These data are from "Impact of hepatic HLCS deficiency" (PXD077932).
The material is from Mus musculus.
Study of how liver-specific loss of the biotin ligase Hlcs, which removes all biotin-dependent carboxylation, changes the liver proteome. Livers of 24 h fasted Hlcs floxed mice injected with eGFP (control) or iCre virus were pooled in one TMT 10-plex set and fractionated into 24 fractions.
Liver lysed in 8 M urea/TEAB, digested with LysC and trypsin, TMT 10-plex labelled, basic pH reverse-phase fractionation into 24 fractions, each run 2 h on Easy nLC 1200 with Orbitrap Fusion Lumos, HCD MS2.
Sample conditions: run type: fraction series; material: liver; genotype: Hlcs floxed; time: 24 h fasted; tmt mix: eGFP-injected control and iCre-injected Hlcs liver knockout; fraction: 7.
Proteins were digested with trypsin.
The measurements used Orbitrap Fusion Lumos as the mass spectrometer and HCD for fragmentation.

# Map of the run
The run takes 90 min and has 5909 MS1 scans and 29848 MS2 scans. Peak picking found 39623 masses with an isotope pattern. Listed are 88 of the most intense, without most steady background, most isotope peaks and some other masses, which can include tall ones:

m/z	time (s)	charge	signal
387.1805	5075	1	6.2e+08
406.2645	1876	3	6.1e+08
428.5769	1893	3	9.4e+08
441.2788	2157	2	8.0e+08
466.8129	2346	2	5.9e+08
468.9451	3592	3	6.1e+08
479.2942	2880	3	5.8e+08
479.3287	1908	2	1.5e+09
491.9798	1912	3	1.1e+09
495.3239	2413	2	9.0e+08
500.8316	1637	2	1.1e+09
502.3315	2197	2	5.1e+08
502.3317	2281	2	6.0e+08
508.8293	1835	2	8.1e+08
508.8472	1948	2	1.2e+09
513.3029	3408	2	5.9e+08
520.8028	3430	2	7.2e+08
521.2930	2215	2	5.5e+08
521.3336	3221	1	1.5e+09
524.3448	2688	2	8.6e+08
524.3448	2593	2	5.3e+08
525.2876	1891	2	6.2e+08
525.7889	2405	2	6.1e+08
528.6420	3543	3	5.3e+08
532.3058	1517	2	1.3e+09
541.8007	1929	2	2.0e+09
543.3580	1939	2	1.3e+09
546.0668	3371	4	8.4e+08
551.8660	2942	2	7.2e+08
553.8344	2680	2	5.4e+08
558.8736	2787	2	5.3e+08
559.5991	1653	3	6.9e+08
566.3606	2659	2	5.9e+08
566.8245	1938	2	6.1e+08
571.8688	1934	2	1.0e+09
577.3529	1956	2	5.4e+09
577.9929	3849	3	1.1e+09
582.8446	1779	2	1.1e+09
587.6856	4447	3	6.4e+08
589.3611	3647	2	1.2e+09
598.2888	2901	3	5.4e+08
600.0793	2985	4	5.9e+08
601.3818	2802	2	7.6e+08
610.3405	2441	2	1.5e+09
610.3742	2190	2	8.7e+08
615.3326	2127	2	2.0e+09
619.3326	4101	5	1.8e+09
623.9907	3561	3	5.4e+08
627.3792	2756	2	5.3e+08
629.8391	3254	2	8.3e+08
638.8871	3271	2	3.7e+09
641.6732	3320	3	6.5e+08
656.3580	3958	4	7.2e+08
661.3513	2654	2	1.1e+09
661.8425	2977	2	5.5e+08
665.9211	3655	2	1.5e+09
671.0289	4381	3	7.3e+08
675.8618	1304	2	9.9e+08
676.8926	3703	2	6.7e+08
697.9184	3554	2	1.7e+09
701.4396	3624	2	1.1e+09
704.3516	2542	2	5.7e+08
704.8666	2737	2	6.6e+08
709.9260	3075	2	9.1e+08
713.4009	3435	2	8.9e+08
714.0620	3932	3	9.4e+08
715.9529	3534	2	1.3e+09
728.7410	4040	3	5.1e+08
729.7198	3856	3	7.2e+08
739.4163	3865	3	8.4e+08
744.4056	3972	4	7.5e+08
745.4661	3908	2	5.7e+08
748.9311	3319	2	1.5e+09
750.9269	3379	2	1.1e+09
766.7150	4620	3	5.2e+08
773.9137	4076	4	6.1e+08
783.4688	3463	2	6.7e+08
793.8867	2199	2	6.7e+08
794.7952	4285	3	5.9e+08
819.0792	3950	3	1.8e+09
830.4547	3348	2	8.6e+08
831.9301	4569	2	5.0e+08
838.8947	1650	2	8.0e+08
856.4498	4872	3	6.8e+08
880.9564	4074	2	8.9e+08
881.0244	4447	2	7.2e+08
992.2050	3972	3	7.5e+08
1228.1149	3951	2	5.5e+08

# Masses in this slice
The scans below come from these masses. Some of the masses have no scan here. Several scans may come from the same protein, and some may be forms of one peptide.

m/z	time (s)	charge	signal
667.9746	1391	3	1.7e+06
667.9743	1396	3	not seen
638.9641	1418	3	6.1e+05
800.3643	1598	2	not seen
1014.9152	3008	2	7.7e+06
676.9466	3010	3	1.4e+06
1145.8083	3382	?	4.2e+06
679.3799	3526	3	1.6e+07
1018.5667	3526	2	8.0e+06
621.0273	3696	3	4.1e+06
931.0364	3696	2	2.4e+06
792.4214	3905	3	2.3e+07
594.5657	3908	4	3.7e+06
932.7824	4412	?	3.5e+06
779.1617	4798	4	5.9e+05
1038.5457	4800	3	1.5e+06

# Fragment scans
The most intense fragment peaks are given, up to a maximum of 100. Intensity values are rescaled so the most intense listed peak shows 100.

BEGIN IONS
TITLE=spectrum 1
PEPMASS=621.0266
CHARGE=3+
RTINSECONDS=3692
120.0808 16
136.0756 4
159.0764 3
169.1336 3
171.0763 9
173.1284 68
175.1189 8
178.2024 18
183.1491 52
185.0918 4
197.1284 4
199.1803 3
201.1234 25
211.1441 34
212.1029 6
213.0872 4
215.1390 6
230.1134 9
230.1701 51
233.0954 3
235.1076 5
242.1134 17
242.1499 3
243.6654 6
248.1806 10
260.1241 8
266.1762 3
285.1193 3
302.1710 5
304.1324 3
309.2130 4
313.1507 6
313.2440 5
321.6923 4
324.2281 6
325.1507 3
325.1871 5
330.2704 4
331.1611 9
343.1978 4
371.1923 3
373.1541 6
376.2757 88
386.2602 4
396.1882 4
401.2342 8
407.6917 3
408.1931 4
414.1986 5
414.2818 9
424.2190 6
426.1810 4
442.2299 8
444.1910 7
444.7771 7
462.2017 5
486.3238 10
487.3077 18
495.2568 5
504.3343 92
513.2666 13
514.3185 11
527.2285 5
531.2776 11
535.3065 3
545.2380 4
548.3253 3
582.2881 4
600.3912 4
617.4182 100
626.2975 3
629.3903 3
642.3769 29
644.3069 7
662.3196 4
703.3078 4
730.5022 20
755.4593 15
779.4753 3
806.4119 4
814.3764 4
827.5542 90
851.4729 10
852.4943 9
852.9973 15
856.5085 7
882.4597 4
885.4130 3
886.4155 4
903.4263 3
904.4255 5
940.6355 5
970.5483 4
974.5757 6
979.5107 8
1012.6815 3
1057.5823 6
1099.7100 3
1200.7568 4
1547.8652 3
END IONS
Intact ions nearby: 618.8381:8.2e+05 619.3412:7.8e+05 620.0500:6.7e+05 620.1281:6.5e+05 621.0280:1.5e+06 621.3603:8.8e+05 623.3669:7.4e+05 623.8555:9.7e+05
Sequences that fit:
#1 TVTSAAMTSALPIIQK[+229.1629] (confidence 99%)
Source protein: Perilipin-2 (Plin2, P43883)
Assignments: SA internal = 159.0764, a2 = 173.1284, LP-CO internal = 183.1491, b2 = 201.1234, LP internal = 211.1441, SAA-H2O internal = 212.1029, SAA internal = 230.1134, whole tag = 230.1701, MT internal = 233.0954, TSA-H2O internal = 242.1134, IQ internal = 242.1499, TSA internal = 260.1241, b3 = 302.1710, AMT internal = 304.1324, y3++ = 309.2130, LPI internal = 324.2281, TSAA internal = 331.1611, b4-H2O = 371.1923, y1 = 376.2757, y5++ = 414.2818, b5-H2O = 442.2299, y2-H2O = 486.3238, y2-NH3 = 487.3077, y2 = 504.3343, b6-H2O = 513.2666, b6 = 531.2776, y3 = 617.4182, b7-H2O = 644.3069, b7 = 662.3196, y4 = 730.5022, y5 = 827.5542, b10-H2O = 903.4263, y6 = 940.6355

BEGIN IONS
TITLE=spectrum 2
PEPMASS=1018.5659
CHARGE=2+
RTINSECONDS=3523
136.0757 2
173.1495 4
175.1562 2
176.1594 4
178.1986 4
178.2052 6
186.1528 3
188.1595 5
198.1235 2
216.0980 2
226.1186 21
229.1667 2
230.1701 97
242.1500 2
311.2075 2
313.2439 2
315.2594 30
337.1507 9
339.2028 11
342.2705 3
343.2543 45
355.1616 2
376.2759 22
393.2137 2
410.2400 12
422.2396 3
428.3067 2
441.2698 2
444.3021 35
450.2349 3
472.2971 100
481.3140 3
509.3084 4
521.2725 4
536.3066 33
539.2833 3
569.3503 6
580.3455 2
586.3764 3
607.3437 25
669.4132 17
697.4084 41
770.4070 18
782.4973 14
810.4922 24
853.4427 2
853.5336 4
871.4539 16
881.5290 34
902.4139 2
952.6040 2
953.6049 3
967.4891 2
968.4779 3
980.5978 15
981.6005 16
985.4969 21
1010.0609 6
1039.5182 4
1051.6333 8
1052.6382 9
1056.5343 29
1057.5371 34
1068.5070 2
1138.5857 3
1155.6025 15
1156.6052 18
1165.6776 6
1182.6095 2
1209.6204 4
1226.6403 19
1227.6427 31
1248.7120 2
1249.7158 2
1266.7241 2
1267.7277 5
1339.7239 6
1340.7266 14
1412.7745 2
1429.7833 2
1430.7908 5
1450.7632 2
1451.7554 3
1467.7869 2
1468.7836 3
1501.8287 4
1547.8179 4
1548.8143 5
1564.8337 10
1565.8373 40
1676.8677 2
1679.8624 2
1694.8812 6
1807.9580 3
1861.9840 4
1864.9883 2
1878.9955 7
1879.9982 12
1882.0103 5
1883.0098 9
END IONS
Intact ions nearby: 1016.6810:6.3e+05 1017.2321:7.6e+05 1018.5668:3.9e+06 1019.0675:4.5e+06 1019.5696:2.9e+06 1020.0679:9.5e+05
Sequences that fit:
#1 [+229.1629]-LEPQIAVANTYAC[+57.0215]K[+229.1629] (confidence 99%)
Source protein: Perilipin-2 (Plin2, P43883)
Assignments: immonium Y = 136.0757, PQ-CO internal = 198.1235, NT internal = 216.0980, PQ internal = 226.1186, whole tag = 230.1701, QI internal = 242.1500, a1 = 315.2594, EPQ-H2O internal = 337.1507, PQI internal = 339.2028, b1 = 343.2543, EPQ internal = 355.1616, y1 = 376.2759, PQIA internal = 410.2400, a2 = 444.3021, b2 = 472.2971, PQIAV internal = 509.3084, y2 = 536.3066, b3 = 569.3503, PQIAVA internal = 580.3455, y3 = 607.3437, a4 = 669.4132, b4 = 697.4084, y4 = 770.4070, a5 = 782.4973, b5 = 810.4922, y5-H2O = 853.4427, a6 = 853.5336, y5 = 871.4539, b6 = 881.5290, a7 = 952.6040, y6-H2O = 967.4891, y6-NH3 = 968.4779, b7 = 980.5978, b7 M+1 = 981.6005, y6 = 985.4969, parent-NH3++ = 1010.0609, b8 = 1051.6333, b8 M+1 = 1052.6382, y7 = 1056.5343, y7 M+1 = 1057.5371, y8-NH3 = 1138.5857, y8 = 1155.6025, y8 M+1 = 1156.6052, b9 = 1165.6776, y9-NH3 = 1209.6204, y9 = 1226.6403, b10-H2O = 1248.7120, b10-H2O M+1 = 1249.7158, b10 = 1266.7241, y10 = 1339.7239, b11-NH3 = 1412.7745, b11 = 1429.7833, y11-NH3 = 1450.7632, y11 = 1467.7869, y11 M+1 = 1468.7836, y12-NH3 = 1547.8179, y12-NH3 M+1 = 1548.8143, y12 = 1564.8337

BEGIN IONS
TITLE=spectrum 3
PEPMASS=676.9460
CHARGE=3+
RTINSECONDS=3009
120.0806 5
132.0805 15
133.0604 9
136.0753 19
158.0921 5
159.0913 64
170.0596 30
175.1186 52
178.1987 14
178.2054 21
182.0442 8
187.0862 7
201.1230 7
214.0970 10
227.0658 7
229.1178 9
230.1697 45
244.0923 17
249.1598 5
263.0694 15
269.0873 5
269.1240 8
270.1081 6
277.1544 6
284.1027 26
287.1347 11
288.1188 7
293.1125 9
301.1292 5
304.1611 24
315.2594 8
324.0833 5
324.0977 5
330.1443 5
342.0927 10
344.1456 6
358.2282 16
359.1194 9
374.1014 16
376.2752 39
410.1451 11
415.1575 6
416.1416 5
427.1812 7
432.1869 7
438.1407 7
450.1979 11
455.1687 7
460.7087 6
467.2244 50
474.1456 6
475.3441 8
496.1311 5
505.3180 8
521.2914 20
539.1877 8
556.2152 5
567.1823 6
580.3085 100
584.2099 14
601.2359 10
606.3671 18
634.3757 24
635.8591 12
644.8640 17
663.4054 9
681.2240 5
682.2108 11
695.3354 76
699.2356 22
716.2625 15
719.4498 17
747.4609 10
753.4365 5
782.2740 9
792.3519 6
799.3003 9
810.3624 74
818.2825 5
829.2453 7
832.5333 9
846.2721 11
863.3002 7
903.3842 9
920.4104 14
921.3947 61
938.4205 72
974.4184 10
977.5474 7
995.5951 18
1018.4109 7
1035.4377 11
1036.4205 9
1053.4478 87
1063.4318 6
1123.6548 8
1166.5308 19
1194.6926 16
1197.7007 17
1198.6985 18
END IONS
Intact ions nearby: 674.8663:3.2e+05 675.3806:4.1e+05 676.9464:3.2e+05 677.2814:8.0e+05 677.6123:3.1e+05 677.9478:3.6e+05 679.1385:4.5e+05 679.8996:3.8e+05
Sequences that fit:
#1 WNGNEDM[+15.9949]IDQDDLYER (confidence 99%)
Source protein: Prenylcysteine oxidase 1 (Pcyox1, Q9CQF9)
Assignments: immonium Y = 136.0753, y1-NH3 = 158.0921, immonium W = 159.0913, y1 = 175.1186, ID-CO internal = 201.1230, ID internal = 229.1178, NE internal = 244.0923, LY-CO internal = 249.1598, DM[+15.9949] internal = 263.0694, LY internal = 277.1544, b2-NH3 = 284.1027, y2-NH3 = 287.1347, YE internal = 293.1125, b2 = 301.1292, y2 = 304.1611, DDL internal = 344.1456, NED internal = 359.1194, NGNE internal = 415.1575, GNED internal = 416.1416, y3-NH3 = 450.1979, b4-NH3 = 455.1687, y7-H2O++ = 460.7087, y3 = 467.2244, DQDD internal = 474.1456, y4 = 580.3085, b5-NH3 = 584.2099, b5 = 601.2359, y5 = 695.3354, b6-NH3 = 699.2356, b6 = 716.2625, y6-H2O = 792.3519, b7-CH4SO = 799.3003, y6 = 810.3624, b7-NH3 = 846.2721, b7 = 863.3002, y7-H2O = 920.4104, y7-NH3 = 921.3947, y7 = 938.4205, y8-H2O = 1035.4377, y8-NH3 = 1036.4205, y8 = 1053.4478, y9 = 1166.5308

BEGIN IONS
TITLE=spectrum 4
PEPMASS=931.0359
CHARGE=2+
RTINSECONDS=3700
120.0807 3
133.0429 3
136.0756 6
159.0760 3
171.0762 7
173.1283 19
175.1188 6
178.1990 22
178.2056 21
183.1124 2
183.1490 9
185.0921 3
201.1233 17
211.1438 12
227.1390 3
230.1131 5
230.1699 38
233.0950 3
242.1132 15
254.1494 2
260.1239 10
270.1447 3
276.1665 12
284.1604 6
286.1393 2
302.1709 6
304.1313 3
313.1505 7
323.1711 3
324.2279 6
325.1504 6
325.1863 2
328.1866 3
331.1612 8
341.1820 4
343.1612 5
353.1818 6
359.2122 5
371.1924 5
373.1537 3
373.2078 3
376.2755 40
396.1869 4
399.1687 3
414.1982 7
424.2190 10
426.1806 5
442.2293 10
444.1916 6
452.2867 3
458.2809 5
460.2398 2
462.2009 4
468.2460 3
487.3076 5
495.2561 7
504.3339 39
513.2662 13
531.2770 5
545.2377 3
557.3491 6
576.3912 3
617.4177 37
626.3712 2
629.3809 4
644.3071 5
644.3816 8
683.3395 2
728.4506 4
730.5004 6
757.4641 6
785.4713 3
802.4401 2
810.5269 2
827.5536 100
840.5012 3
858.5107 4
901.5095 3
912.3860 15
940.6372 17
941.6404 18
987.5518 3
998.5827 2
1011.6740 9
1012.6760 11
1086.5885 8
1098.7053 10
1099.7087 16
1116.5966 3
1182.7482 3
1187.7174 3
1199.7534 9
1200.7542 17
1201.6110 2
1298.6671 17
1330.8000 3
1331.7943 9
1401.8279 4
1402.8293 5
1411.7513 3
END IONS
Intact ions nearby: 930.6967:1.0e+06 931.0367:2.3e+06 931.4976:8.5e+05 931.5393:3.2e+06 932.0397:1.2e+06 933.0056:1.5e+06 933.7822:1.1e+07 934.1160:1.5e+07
Same neutral mass as scan 1, in a different charge state and at about the same time. Recurring here: that scan's b3, b6, y1, y2, y3, y4, y5 and y6.
Sequences that fit:
#1 TVTSAAMTSALPIIQK[+229.1629] (confidence 99%)
Source protein: Perilipin-2 (Plin2, P43883)
Assignments: SA internal = 159.0760, a2 = 173.1283, b2-H2O = 183.1124, LP-CO internal = 183.1490, b2 = 201.1233, LP internal = 211.1438, SAA internal = 230.1131, whole tag = 230.1699, MT internal = 233.0950, TSA-H2O internal = 242.1132, TSA internal = 260.1239, b3-H2O = 284.1604, b3 = 302.1709, AMT internal = 304.1313, LPI internal = 324.2279, TSAA internal = 331.1612, b4-H2O = 371.1924, TSAL internal = 373.2078, y1 = 376.2755, b5-H2O = 442.2293, PIIQ internal = 452.2867, b5 = 460.2398, y2-NH3 = 487.3076, y2 = 504.3339, b6-H2O = 513.2662, b6 = 531.2770, y3 = 617.4177, b7-H2O = 644.3071, y4 = 730.5004, y5-NH3 = 810.5269, y5 = 827.5536, y6 = 940.6372, y6 M+1 = 941.6404, y7 = 1011.6740, y7 M+1 = 1012.6760, y8 = 1098.7053, y9 = 1199.7534, y10 = 1330.8000, y11 = 1401.8279, y11 M+1 = 1402.8293

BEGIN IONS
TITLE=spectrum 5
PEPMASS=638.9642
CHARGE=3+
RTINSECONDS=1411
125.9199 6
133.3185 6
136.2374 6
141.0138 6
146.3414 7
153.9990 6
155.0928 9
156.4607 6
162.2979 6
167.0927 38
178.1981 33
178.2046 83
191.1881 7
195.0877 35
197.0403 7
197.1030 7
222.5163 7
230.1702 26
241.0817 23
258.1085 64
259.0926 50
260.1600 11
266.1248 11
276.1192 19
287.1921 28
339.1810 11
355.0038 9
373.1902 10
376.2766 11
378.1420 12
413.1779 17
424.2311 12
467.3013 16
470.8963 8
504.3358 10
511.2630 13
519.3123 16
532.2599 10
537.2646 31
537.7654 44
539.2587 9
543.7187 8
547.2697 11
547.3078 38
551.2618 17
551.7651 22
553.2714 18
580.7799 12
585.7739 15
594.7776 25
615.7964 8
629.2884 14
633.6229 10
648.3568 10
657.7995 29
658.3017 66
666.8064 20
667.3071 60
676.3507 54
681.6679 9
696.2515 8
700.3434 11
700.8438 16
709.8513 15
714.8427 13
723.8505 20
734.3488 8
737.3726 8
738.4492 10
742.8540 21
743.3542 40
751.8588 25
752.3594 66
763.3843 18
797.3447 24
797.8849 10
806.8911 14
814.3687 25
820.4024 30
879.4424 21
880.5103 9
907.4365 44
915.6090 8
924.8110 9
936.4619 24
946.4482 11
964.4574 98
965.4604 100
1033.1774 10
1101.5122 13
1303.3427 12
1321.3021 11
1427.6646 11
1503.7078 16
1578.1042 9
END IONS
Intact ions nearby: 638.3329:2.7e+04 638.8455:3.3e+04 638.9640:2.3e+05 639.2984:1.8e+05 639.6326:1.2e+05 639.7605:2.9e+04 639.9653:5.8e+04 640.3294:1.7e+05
Sequences that fit:
#1 [+229.1629]-GPYESGSGHSSGLGHQE (confidence 99%)
Source protein: Hornerin (HRNR, Q86YZ3, Homo sapiens), a common contaminant
Assignments: whole tag = 230.1702, y2-H2O = 258.1085, y2-NH3 = 259.0926, y2 = 276.1192, b1 = 287.1921, y3 = 413.1779, a3 = 519.3123, b3 = 547.3078, b9++ = 551.2618, b9++ M+1 = 551.7651, b10-H2O++ = 585.7739, b10++ = 594.7776, b11-H2O++ = 629.2884, a4 = 648.3568, b12-H2O++ = 657.7995, b12++ = 666.8064, b4 = 676.3507, b14-H2O++ = 742.8540, b14++ = 751.8588, b5 = 763.3843, y8-NH3 = 797.3447, y8 = 814.3687, b6 = 820.4024, a7 = 879.4424, b7 = 907.4365, a8 = 936.4619, b8-H2O = 946.4482, b8 = 964.4574, b8 M+1 = 965.4604, b9 = 1101.5122, b13-H2O = 1427.6646

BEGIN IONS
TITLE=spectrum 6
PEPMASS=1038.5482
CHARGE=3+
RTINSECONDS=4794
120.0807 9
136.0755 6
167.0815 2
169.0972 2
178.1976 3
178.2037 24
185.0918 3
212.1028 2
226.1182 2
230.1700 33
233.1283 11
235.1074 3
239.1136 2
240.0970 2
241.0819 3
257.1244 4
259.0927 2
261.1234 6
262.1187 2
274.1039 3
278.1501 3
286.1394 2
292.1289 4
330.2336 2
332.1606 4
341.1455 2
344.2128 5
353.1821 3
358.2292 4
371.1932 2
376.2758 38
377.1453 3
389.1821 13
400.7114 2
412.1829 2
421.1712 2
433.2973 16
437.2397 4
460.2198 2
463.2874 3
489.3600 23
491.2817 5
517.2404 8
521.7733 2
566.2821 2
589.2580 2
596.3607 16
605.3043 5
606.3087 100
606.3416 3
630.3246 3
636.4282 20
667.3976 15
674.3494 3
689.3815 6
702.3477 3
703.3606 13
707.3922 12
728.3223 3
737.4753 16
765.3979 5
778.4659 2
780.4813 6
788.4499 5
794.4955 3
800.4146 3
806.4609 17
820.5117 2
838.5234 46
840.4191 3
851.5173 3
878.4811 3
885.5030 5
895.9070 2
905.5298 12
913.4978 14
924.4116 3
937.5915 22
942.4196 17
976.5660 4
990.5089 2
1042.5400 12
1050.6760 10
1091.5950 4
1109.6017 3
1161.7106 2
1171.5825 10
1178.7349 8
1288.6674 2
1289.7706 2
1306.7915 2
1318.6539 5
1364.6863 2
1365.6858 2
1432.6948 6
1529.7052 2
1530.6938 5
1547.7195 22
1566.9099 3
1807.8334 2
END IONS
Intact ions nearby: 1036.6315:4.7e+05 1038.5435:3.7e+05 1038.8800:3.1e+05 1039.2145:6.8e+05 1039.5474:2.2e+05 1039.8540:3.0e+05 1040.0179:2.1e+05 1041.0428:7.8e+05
Sequences that fit:
#1 [+229.1629]-NFDPPIEEFNDPYQQLVTTFIK[+229.1629] (confidence 99%)
Source protein: Prenylcysteine oxidase 1 (Pcyox1, Q9CQF9)
Assignments: immonium F = 120.0807, immonium Y = 136.0755, whole tag = 230.1700, PY-CO internal = 233.1283, EE-H2O internal = 241.0819, QQ internal = 257.1244, EE internal = 259.0927, PY internal = 261.1234, FN internal = 262.1187, YQ internal = 292.1289, b1 = 344.2128, y1 = 376.2758, FND internal = 377.1453, PYQ internal = 389.1821, PPIE internal = 437.2397, a2 = 463.2874, y2 = 489.3600, b2 = 491.2817, PYQQ internal = 517.2404, PPIEE internal = 566.2821, b3 = 606.3087, PYQQL internal = 630.3246, y3 = 636.4282, b4 = 703.3606, y4 = 737.4753, b5 = 800.4146, y5-H2O = 820.5117, y5 = 838.5234, a6 = 885.5030, b6 = 913.4978, y6 = 937.5915, b7 = 1042.5400, y7 = 1050.6760, y8-NH3 = 1161.7106, b8 = 1171.5825, y8 = 1178.7349, y9-NH3 = 1289.7706, y9 = 1306.7915, b9 = 1318.6539, b10 = 1432.6948, b11-H2O = 1529.7052, b11-NH3 = 1530.6938, b11 = 1547.7195, y11 = 1566.9099, b13 = 1807.8334

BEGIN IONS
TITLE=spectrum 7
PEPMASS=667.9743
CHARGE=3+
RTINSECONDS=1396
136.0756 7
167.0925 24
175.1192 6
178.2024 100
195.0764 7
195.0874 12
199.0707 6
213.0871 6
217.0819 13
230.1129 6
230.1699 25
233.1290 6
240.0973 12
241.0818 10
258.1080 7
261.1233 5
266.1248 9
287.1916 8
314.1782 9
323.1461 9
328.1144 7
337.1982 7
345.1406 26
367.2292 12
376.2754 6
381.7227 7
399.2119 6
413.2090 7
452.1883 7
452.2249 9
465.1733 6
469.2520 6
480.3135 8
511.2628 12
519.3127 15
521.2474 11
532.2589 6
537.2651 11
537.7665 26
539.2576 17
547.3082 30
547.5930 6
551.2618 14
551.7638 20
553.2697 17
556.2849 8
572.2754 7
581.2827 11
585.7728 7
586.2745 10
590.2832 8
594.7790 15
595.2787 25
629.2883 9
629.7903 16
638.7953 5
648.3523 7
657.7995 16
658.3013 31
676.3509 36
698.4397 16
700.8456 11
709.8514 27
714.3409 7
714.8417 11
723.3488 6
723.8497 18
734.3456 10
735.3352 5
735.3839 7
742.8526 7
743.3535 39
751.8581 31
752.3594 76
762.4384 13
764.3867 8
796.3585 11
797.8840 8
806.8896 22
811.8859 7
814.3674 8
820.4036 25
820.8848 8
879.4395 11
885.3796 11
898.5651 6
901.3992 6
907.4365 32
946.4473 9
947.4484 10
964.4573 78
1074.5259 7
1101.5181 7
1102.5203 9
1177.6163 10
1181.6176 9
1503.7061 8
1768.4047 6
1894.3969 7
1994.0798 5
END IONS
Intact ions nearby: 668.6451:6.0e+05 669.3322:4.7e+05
Compared with scan 5, the neutral mass is about 87.03 Da heavier. Recurring here: that scan's b4, b6, b7, b8, b9, b9++, b10++ and b14++. Moved by the same mass: scan 5's y8 to 901.3992 (y9 here).
Sequences that fit:
#1 [+229.1629]-GPYESGSGHSSGLGHQES (confidence 99%)
Source protein: Hornerin (HRNR, Q86YZ3, Homo sapiens), a common contaminant
Assignments: immonium Y = 136.0756, y2-H2O = 217.0819, whole tag = 230.1699, b1 = 287.1916, GHQ internal = 323.1461, y3-H2O = 345.1406, GHQE internal = 452.1883, a3 = 519.3127, b3 = 547.3082, b9++ = 551.2618, b10-H2O++ = 585.7728, b10++ = 594.7790, b11-H2O++ = 629.2883, a4 = 648.3523, b12-H2O++ = 657.7995, b4 = 676.3509, b13-H2O++ = 714.3409, b13-H2O++ M+1 = 714.8417, b13++ = 723.3488, b14-H2O++ = 742.8526, b14++ = 751.8581, y8-H2O = 796.3585, y8 = 814.3674, b6 = 820.4036, a7 = 879.4395, y9 = 901.3992, b7 = 907.4365, b8-H2O = 946.4473, b8-H2O M+1 = 947.4484, b8 = 964.4573, b9 = 1101.5181

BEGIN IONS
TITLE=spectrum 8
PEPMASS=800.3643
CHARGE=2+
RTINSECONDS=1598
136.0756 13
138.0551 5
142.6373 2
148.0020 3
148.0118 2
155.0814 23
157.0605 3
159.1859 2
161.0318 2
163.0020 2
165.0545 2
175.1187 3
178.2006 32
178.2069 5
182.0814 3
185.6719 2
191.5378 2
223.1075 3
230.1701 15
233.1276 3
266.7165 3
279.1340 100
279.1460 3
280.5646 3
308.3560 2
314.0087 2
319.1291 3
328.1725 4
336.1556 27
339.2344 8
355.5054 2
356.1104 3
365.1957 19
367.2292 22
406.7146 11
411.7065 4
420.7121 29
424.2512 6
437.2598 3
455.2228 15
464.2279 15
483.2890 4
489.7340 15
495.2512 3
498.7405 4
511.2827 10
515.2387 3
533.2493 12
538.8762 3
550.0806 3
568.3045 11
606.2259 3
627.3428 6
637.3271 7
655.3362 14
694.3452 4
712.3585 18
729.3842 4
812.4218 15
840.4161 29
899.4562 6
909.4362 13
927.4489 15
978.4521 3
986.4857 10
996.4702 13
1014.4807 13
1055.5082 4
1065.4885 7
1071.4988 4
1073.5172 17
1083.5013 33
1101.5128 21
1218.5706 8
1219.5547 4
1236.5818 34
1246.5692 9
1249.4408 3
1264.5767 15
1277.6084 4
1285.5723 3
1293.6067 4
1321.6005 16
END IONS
Sequences that fit:
#1 [+229.1629]-HGSGSGQSSSYGPY (confidence 99%)
Source protein: Hornerin (HRNR, Q86YZ3, Homo sapiens), a common contaminant
Assignments: immonium Y = 136.0756, GP internal = 155.0814, y1 = 182.0814, whole tag = 230.1701, y2 = 279.1340, y3 = 336.1556, a1 = 339.2344, b1 = 367.2292, b7-H2O++ = 411.7065, b7++ = 420.7121, b2 = 424.2512, b8-H2O++ = 455.2228, b8++ = 464.2279, a3 = 483.2890, b9-H2O++ = 498.7405, b3 = 511.2827, b4 = 568.3045, a5 = 627.3428, b5-H2O = 637.3271, b5 = 655.3362, b6-H2O = 694.3452, b6 = 712.3585, a7 = 812.4218, b7 = 840.4161, a8 = 899.4562, b8-H2O = 909.4362, b8 = 927.4489, a9 = 986.4857, b9-H2O = 996.4702, b9 = 1014.4807, a10 = 1073.5172, b10-H2O = 1083.5013, b10 = 1101.5128, a11 = 1236.5818, b11-H2O = 1246.5692, b11 = 1264.5767, a12 = 1293.6067, b12 = 1321.6005

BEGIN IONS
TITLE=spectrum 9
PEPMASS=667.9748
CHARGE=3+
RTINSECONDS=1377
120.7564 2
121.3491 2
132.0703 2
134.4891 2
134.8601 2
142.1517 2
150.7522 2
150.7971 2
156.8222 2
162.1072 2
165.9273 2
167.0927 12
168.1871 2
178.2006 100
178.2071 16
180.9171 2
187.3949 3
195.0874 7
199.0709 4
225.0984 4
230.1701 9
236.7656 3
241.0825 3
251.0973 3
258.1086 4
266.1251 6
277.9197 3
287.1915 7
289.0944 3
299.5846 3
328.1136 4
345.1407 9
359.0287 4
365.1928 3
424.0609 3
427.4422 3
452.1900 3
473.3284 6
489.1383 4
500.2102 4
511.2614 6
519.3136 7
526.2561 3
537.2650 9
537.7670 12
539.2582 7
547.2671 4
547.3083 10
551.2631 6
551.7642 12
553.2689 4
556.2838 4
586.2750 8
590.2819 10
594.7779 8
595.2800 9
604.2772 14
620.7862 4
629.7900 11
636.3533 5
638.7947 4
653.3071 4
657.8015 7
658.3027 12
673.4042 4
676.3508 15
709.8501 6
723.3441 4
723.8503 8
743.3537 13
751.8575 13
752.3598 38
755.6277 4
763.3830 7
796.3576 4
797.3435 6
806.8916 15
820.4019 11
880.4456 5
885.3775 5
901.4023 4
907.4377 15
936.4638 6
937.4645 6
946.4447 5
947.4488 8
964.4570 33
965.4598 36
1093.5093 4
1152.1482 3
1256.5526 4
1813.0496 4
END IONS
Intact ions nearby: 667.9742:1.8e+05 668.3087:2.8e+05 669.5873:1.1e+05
The same precursor as scan 7 and at about the same time. Shared peaks include scan 7's b6, b7, b8, b9++, b10++, b13++, b14++ and y9.
Sequences that fit:
#1 [+229.1629]-GPYESGSGHSSGLGHQES (confidence 99%)
Source protein: Hornerin (HRNR, Q86YZ3, Homo sapiens), a common contaminant
Assignments: whole tag = 230.1701, b1 = 287.1915, y3-H2O = 345.1407, GLGH internal = 365.1928, GHQE internal = 452.1900, y4 = 500.2102, a3 = 519.3136, b3 = 547.3083, b9++ = 551.2631, b10++ = 594.7779, b10++ M+1 = 595.2800, b12-H2O++ = 657.8015, b4 = 676.3508, b13++ = 723.3441, b14++ = 751.8575, b5 = 763.3830, y8-H2O = 796.3576, y8-NH3 = 797.3435, b6 = 820.4019, y9 = 901.4023, b7 = 907.4377, a8 = 936.4638, a8 M+1 = 937.4645, b8-H2O = 946.4447, b8 = 964.4570, b8 M+1 = 965.4598

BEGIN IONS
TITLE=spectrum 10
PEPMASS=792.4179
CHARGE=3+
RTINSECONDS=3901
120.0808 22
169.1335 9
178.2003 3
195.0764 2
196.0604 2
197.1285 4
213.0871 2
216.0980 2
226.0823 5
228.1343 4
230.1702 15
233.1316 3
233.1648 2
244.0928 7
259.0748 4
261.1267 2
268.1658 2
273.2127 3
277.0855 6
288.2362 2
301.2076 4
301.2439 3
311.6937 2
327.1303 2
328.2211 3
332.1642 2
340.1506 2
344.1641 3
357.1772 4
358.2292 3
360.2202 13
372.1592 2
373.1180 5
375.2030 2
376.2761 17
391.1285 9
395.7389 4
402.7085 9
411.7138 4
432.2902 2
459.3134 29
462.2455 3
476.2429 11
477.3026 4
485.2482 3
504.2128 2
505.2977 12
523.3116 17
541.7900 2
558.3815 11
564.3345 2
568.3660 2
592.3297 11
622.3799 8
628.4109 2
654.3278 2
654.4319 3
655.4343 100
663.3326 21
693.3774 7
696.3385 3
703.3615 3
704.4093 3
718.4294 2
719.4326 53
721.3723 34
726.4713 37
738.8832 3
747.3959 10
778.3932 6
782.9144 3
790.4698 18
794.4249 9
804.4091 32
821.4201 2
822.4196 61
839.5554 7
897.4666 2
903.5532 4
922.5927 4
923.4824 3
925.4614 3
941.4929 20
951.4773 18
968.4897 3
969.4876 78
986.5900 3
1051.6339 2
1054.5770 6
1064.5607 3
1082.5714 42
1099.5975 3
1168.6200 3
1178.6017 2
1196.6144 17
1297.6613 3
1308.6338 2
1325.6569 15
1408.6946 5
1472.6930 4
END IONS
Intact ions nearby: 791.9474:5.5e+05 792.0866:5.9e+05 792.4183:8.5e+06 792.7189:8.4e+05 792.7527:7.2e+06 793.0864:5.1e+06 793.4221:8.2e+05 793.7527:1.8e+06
Sequences that fit:
#1 [+229.1629]-AGFSETFLNEM[+15.9949]IAPVM[+15.9949]K[+229.1629] (confidence 99%)
Source protein: Prenylcysteine oxidase 1 (Pcyox1, Q9CQF9)
Assignments: immonium F = 120.0808, PV-CO internal = 169.1335, PV internal = 197.1285, NE-CO internal = 216.0980, NE-H2O internal = 226.0823, LN internal = 228.1343, whole tag = 230.1702, M[+15.9949]I-CO internal = 233.1316, NE internal = 244.0928, EM[+15.9949]-H2O internal = 259.0748, M[+15.9949]I internal = 261.1267, APV internal = 268.1658, a1 = 273.2127, EM[+15.9949] internal = 277.0855, b1 = 301.2076, y3++ = 311.6937, y4-CH4SO++ = 328.2211, M[+15.9949]IA internal = 332.1642, PVM[+15.9949] internal = 344.1641, LNE internal = 357.1772, b2 = 358.2292, y4++ = 360.2202, NEM[+15.9949]-H2O internal = 373.1180, FLN internal = 375.2030, y1 = 376.2761, NEM[+15.9949] internal = 391.1285, y5++ = 395.7389, y2-CH4SO = 459.3134, a3 = 477.3026, LNEM[+15.9949] internal = 504.2128, b3 = 505.2977, y2 = 523.3116, y3-CH4SO = 558.3815, a4 = 564.3345, b4 = 592.3297, y3 = 622.3799, y4-CH4SO = 655.4343, a5 = 693.3774, b5-H2O = 703.3615, y4 = 719.4326, b5 = 721.3723, y5-CH4SO = 726.4713, y5 = 790.4698, a6 = 794.4249, b6-H2O = 804.4091, b6 = 822.4196, y6-CH4SO = 839.5554, y6 = 903.5532, a7 = 941.4929, b7-H2O = 951.4773, b7 = 969.4876, y7-CH4SO = 986.5900, a8 = 1054.5770, b8-H2O = 1064.5607, b8 = 1082.5714, a9 = 1168.6200, b9-H2O = 1178.6017, b9 = 1196.6144, a10 = 1297.6613, b10-NH3 = 1308.6338, b10 = 1325.6569, b11-CH4SO = 1408.6946, b11 = 1472.6930

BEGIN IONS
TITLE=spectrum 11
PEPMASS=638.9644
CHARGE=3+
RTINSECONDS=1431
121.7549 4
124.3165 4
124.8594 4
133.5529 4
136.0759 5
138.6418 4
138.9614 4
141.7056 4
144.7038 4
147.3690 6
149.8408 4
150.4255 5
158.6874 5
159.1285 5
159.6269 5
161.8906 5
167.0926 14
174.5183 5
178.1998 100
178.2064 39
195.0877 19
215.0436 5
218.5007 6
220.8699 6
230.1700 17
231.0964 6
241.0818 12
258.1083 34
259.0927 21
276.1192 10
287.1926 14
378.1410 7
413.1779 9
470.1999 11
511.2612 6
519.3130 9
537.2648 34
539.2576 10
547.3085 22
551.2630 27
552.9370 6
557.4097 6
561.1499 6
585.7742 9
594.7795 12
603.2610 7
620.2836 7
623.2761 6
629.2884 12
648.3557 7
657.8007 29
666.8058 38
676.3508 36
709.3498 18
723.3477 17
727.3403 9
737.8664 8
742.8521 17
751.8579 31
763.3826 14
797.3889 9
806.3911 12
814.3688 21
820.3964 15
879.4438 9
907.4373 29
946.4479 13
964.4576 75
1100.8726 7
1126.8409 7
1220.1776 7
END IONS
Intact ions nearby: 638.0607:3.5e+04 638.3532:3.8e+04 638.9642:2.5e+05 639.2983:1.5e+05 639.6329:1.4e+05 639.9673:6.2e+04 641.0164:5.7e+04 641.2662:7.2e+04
The same precursor as scan 5 and at about the same time. The peaks in common include that scan's b8, b9++, b10++, b12++, b14++, y2, y3 and y8.
Sequences that fit:
#1 [+229.1629]-GPYESGSGHSSGLGHQE (confidence 99%)
Source protein: Hornerin (HRNR, Q86YZ3, Homo sapiens), a common contaminant
Assignments: immonium Y = 136.0759, GH-CO internal = 167.0926, GH internal = 195.0877, whole tag = 230.1700, y2-H2O = 258.1083, y2-NH3 = 259.0927, y2 = 276.1192, b1 = 287.1926, y3 = 413.1779, y4 = 470.1999, a3 = 519.3130, b3 = 547.3085, b9++ = 551.2630, b10-H2O++ = 585.7742, b10++ = 594.7795, y6-NH3 = 623.2761, b11-H2O++ = 629.2884, a4 = 648.3557, b12-H2O++ = 657.8007, b12++ = 666.8058, b4 = 676.3508, b13++ = 723.3477, y7 = 727.3403, b14-H2O++ = 742.8521, b14++ = 751.8579, b5 = 763.3826, y8 = 814.3688, a7 = 879.4438, b7 = 907.4373, b8-H2O = 946.4479, b8 = 964.4576

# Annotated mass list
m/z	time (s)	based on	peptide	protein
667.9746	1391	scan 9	[+229.1629]-GPYESGSGHSSGLGHQES	HRNR of Homo sapiens, a contaminant
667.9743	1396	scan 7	[+229.1629]-GPYESGSGHSSGLGHQES	HRNR of Homo sapiens, a contaminant
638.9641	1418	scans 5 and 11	[+229.1629]-GPYESGSGHSSGLGHQE	HRNR of Homo sapiens, a contaminant
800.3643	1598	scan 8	[+229.1629]-HGSGSGQSSSYGPY	HRNR of Homo sapiens, a contaminant
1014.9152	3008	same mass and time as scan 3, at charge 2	WNGNEDM[+15.9949]IDQDDLYER	Pcyox1
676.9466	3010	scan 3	WNGNEDM[+15.9949]IDQDDLYER	Pcyox1
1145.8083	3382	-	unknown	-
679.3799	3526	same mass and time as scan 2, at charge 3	[+229.1629]-LEPQIAVANTYAC[+57.0215]K[+229.1629]	Plin2
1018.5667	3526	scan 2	[+229.1629]-LEPQIAVANTYAC[+57.0215]K[+229.1629]	Plin2
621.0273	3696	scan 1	TVTSAAMTSALPIIQK[+229.1629]	Plin2
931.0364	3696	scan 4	TVTSAAMTSALPIIQK[+229.1629]	Plin2
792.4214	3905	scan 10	[+229.1629]-AGFSETFLNEM[+15.9949]IAPVM[+15.9949]K[+229.1629]	Pcyox1
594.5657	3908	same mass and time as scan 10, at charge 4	[+229.1629]-AGFSETFLNEM[+15.9949]IAPVM[+15.9949]K[+229.1629]	Pcyox1
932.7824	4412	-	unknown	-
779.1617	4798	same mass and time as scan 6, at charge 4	[+229.1629]-NFDPPIEEFNDPYQQLVTTFIK[+229.1629]	Pcyox1
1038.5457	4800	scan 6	[+229.1629]-NFDPPIEEFNDPYQQLVTTFIK[+229.1629]	Pcyox1

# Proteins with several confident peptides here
- Scans 1, 2 and 4: 2 peptides of Perilipin-2 (Plin2, P43883). These scans cover residues 56-85 of its 425 residues.
- Scans 3, 6 and 10: 3 peptides of Prenylcysteine oxidase 1 (Pcyox1, Q9CQF9). These scans cover residues 206-222, 328-349 and 485-500 of its 505 residues.
- Scans 5, 7, 8, 9 and 11: 3 peptides of Hornerin (HRNR, Q86YZ3, Homo sapiens), a common contaminant. These scans cover residues 572-589 and 1014-1027 of its 2850 residues.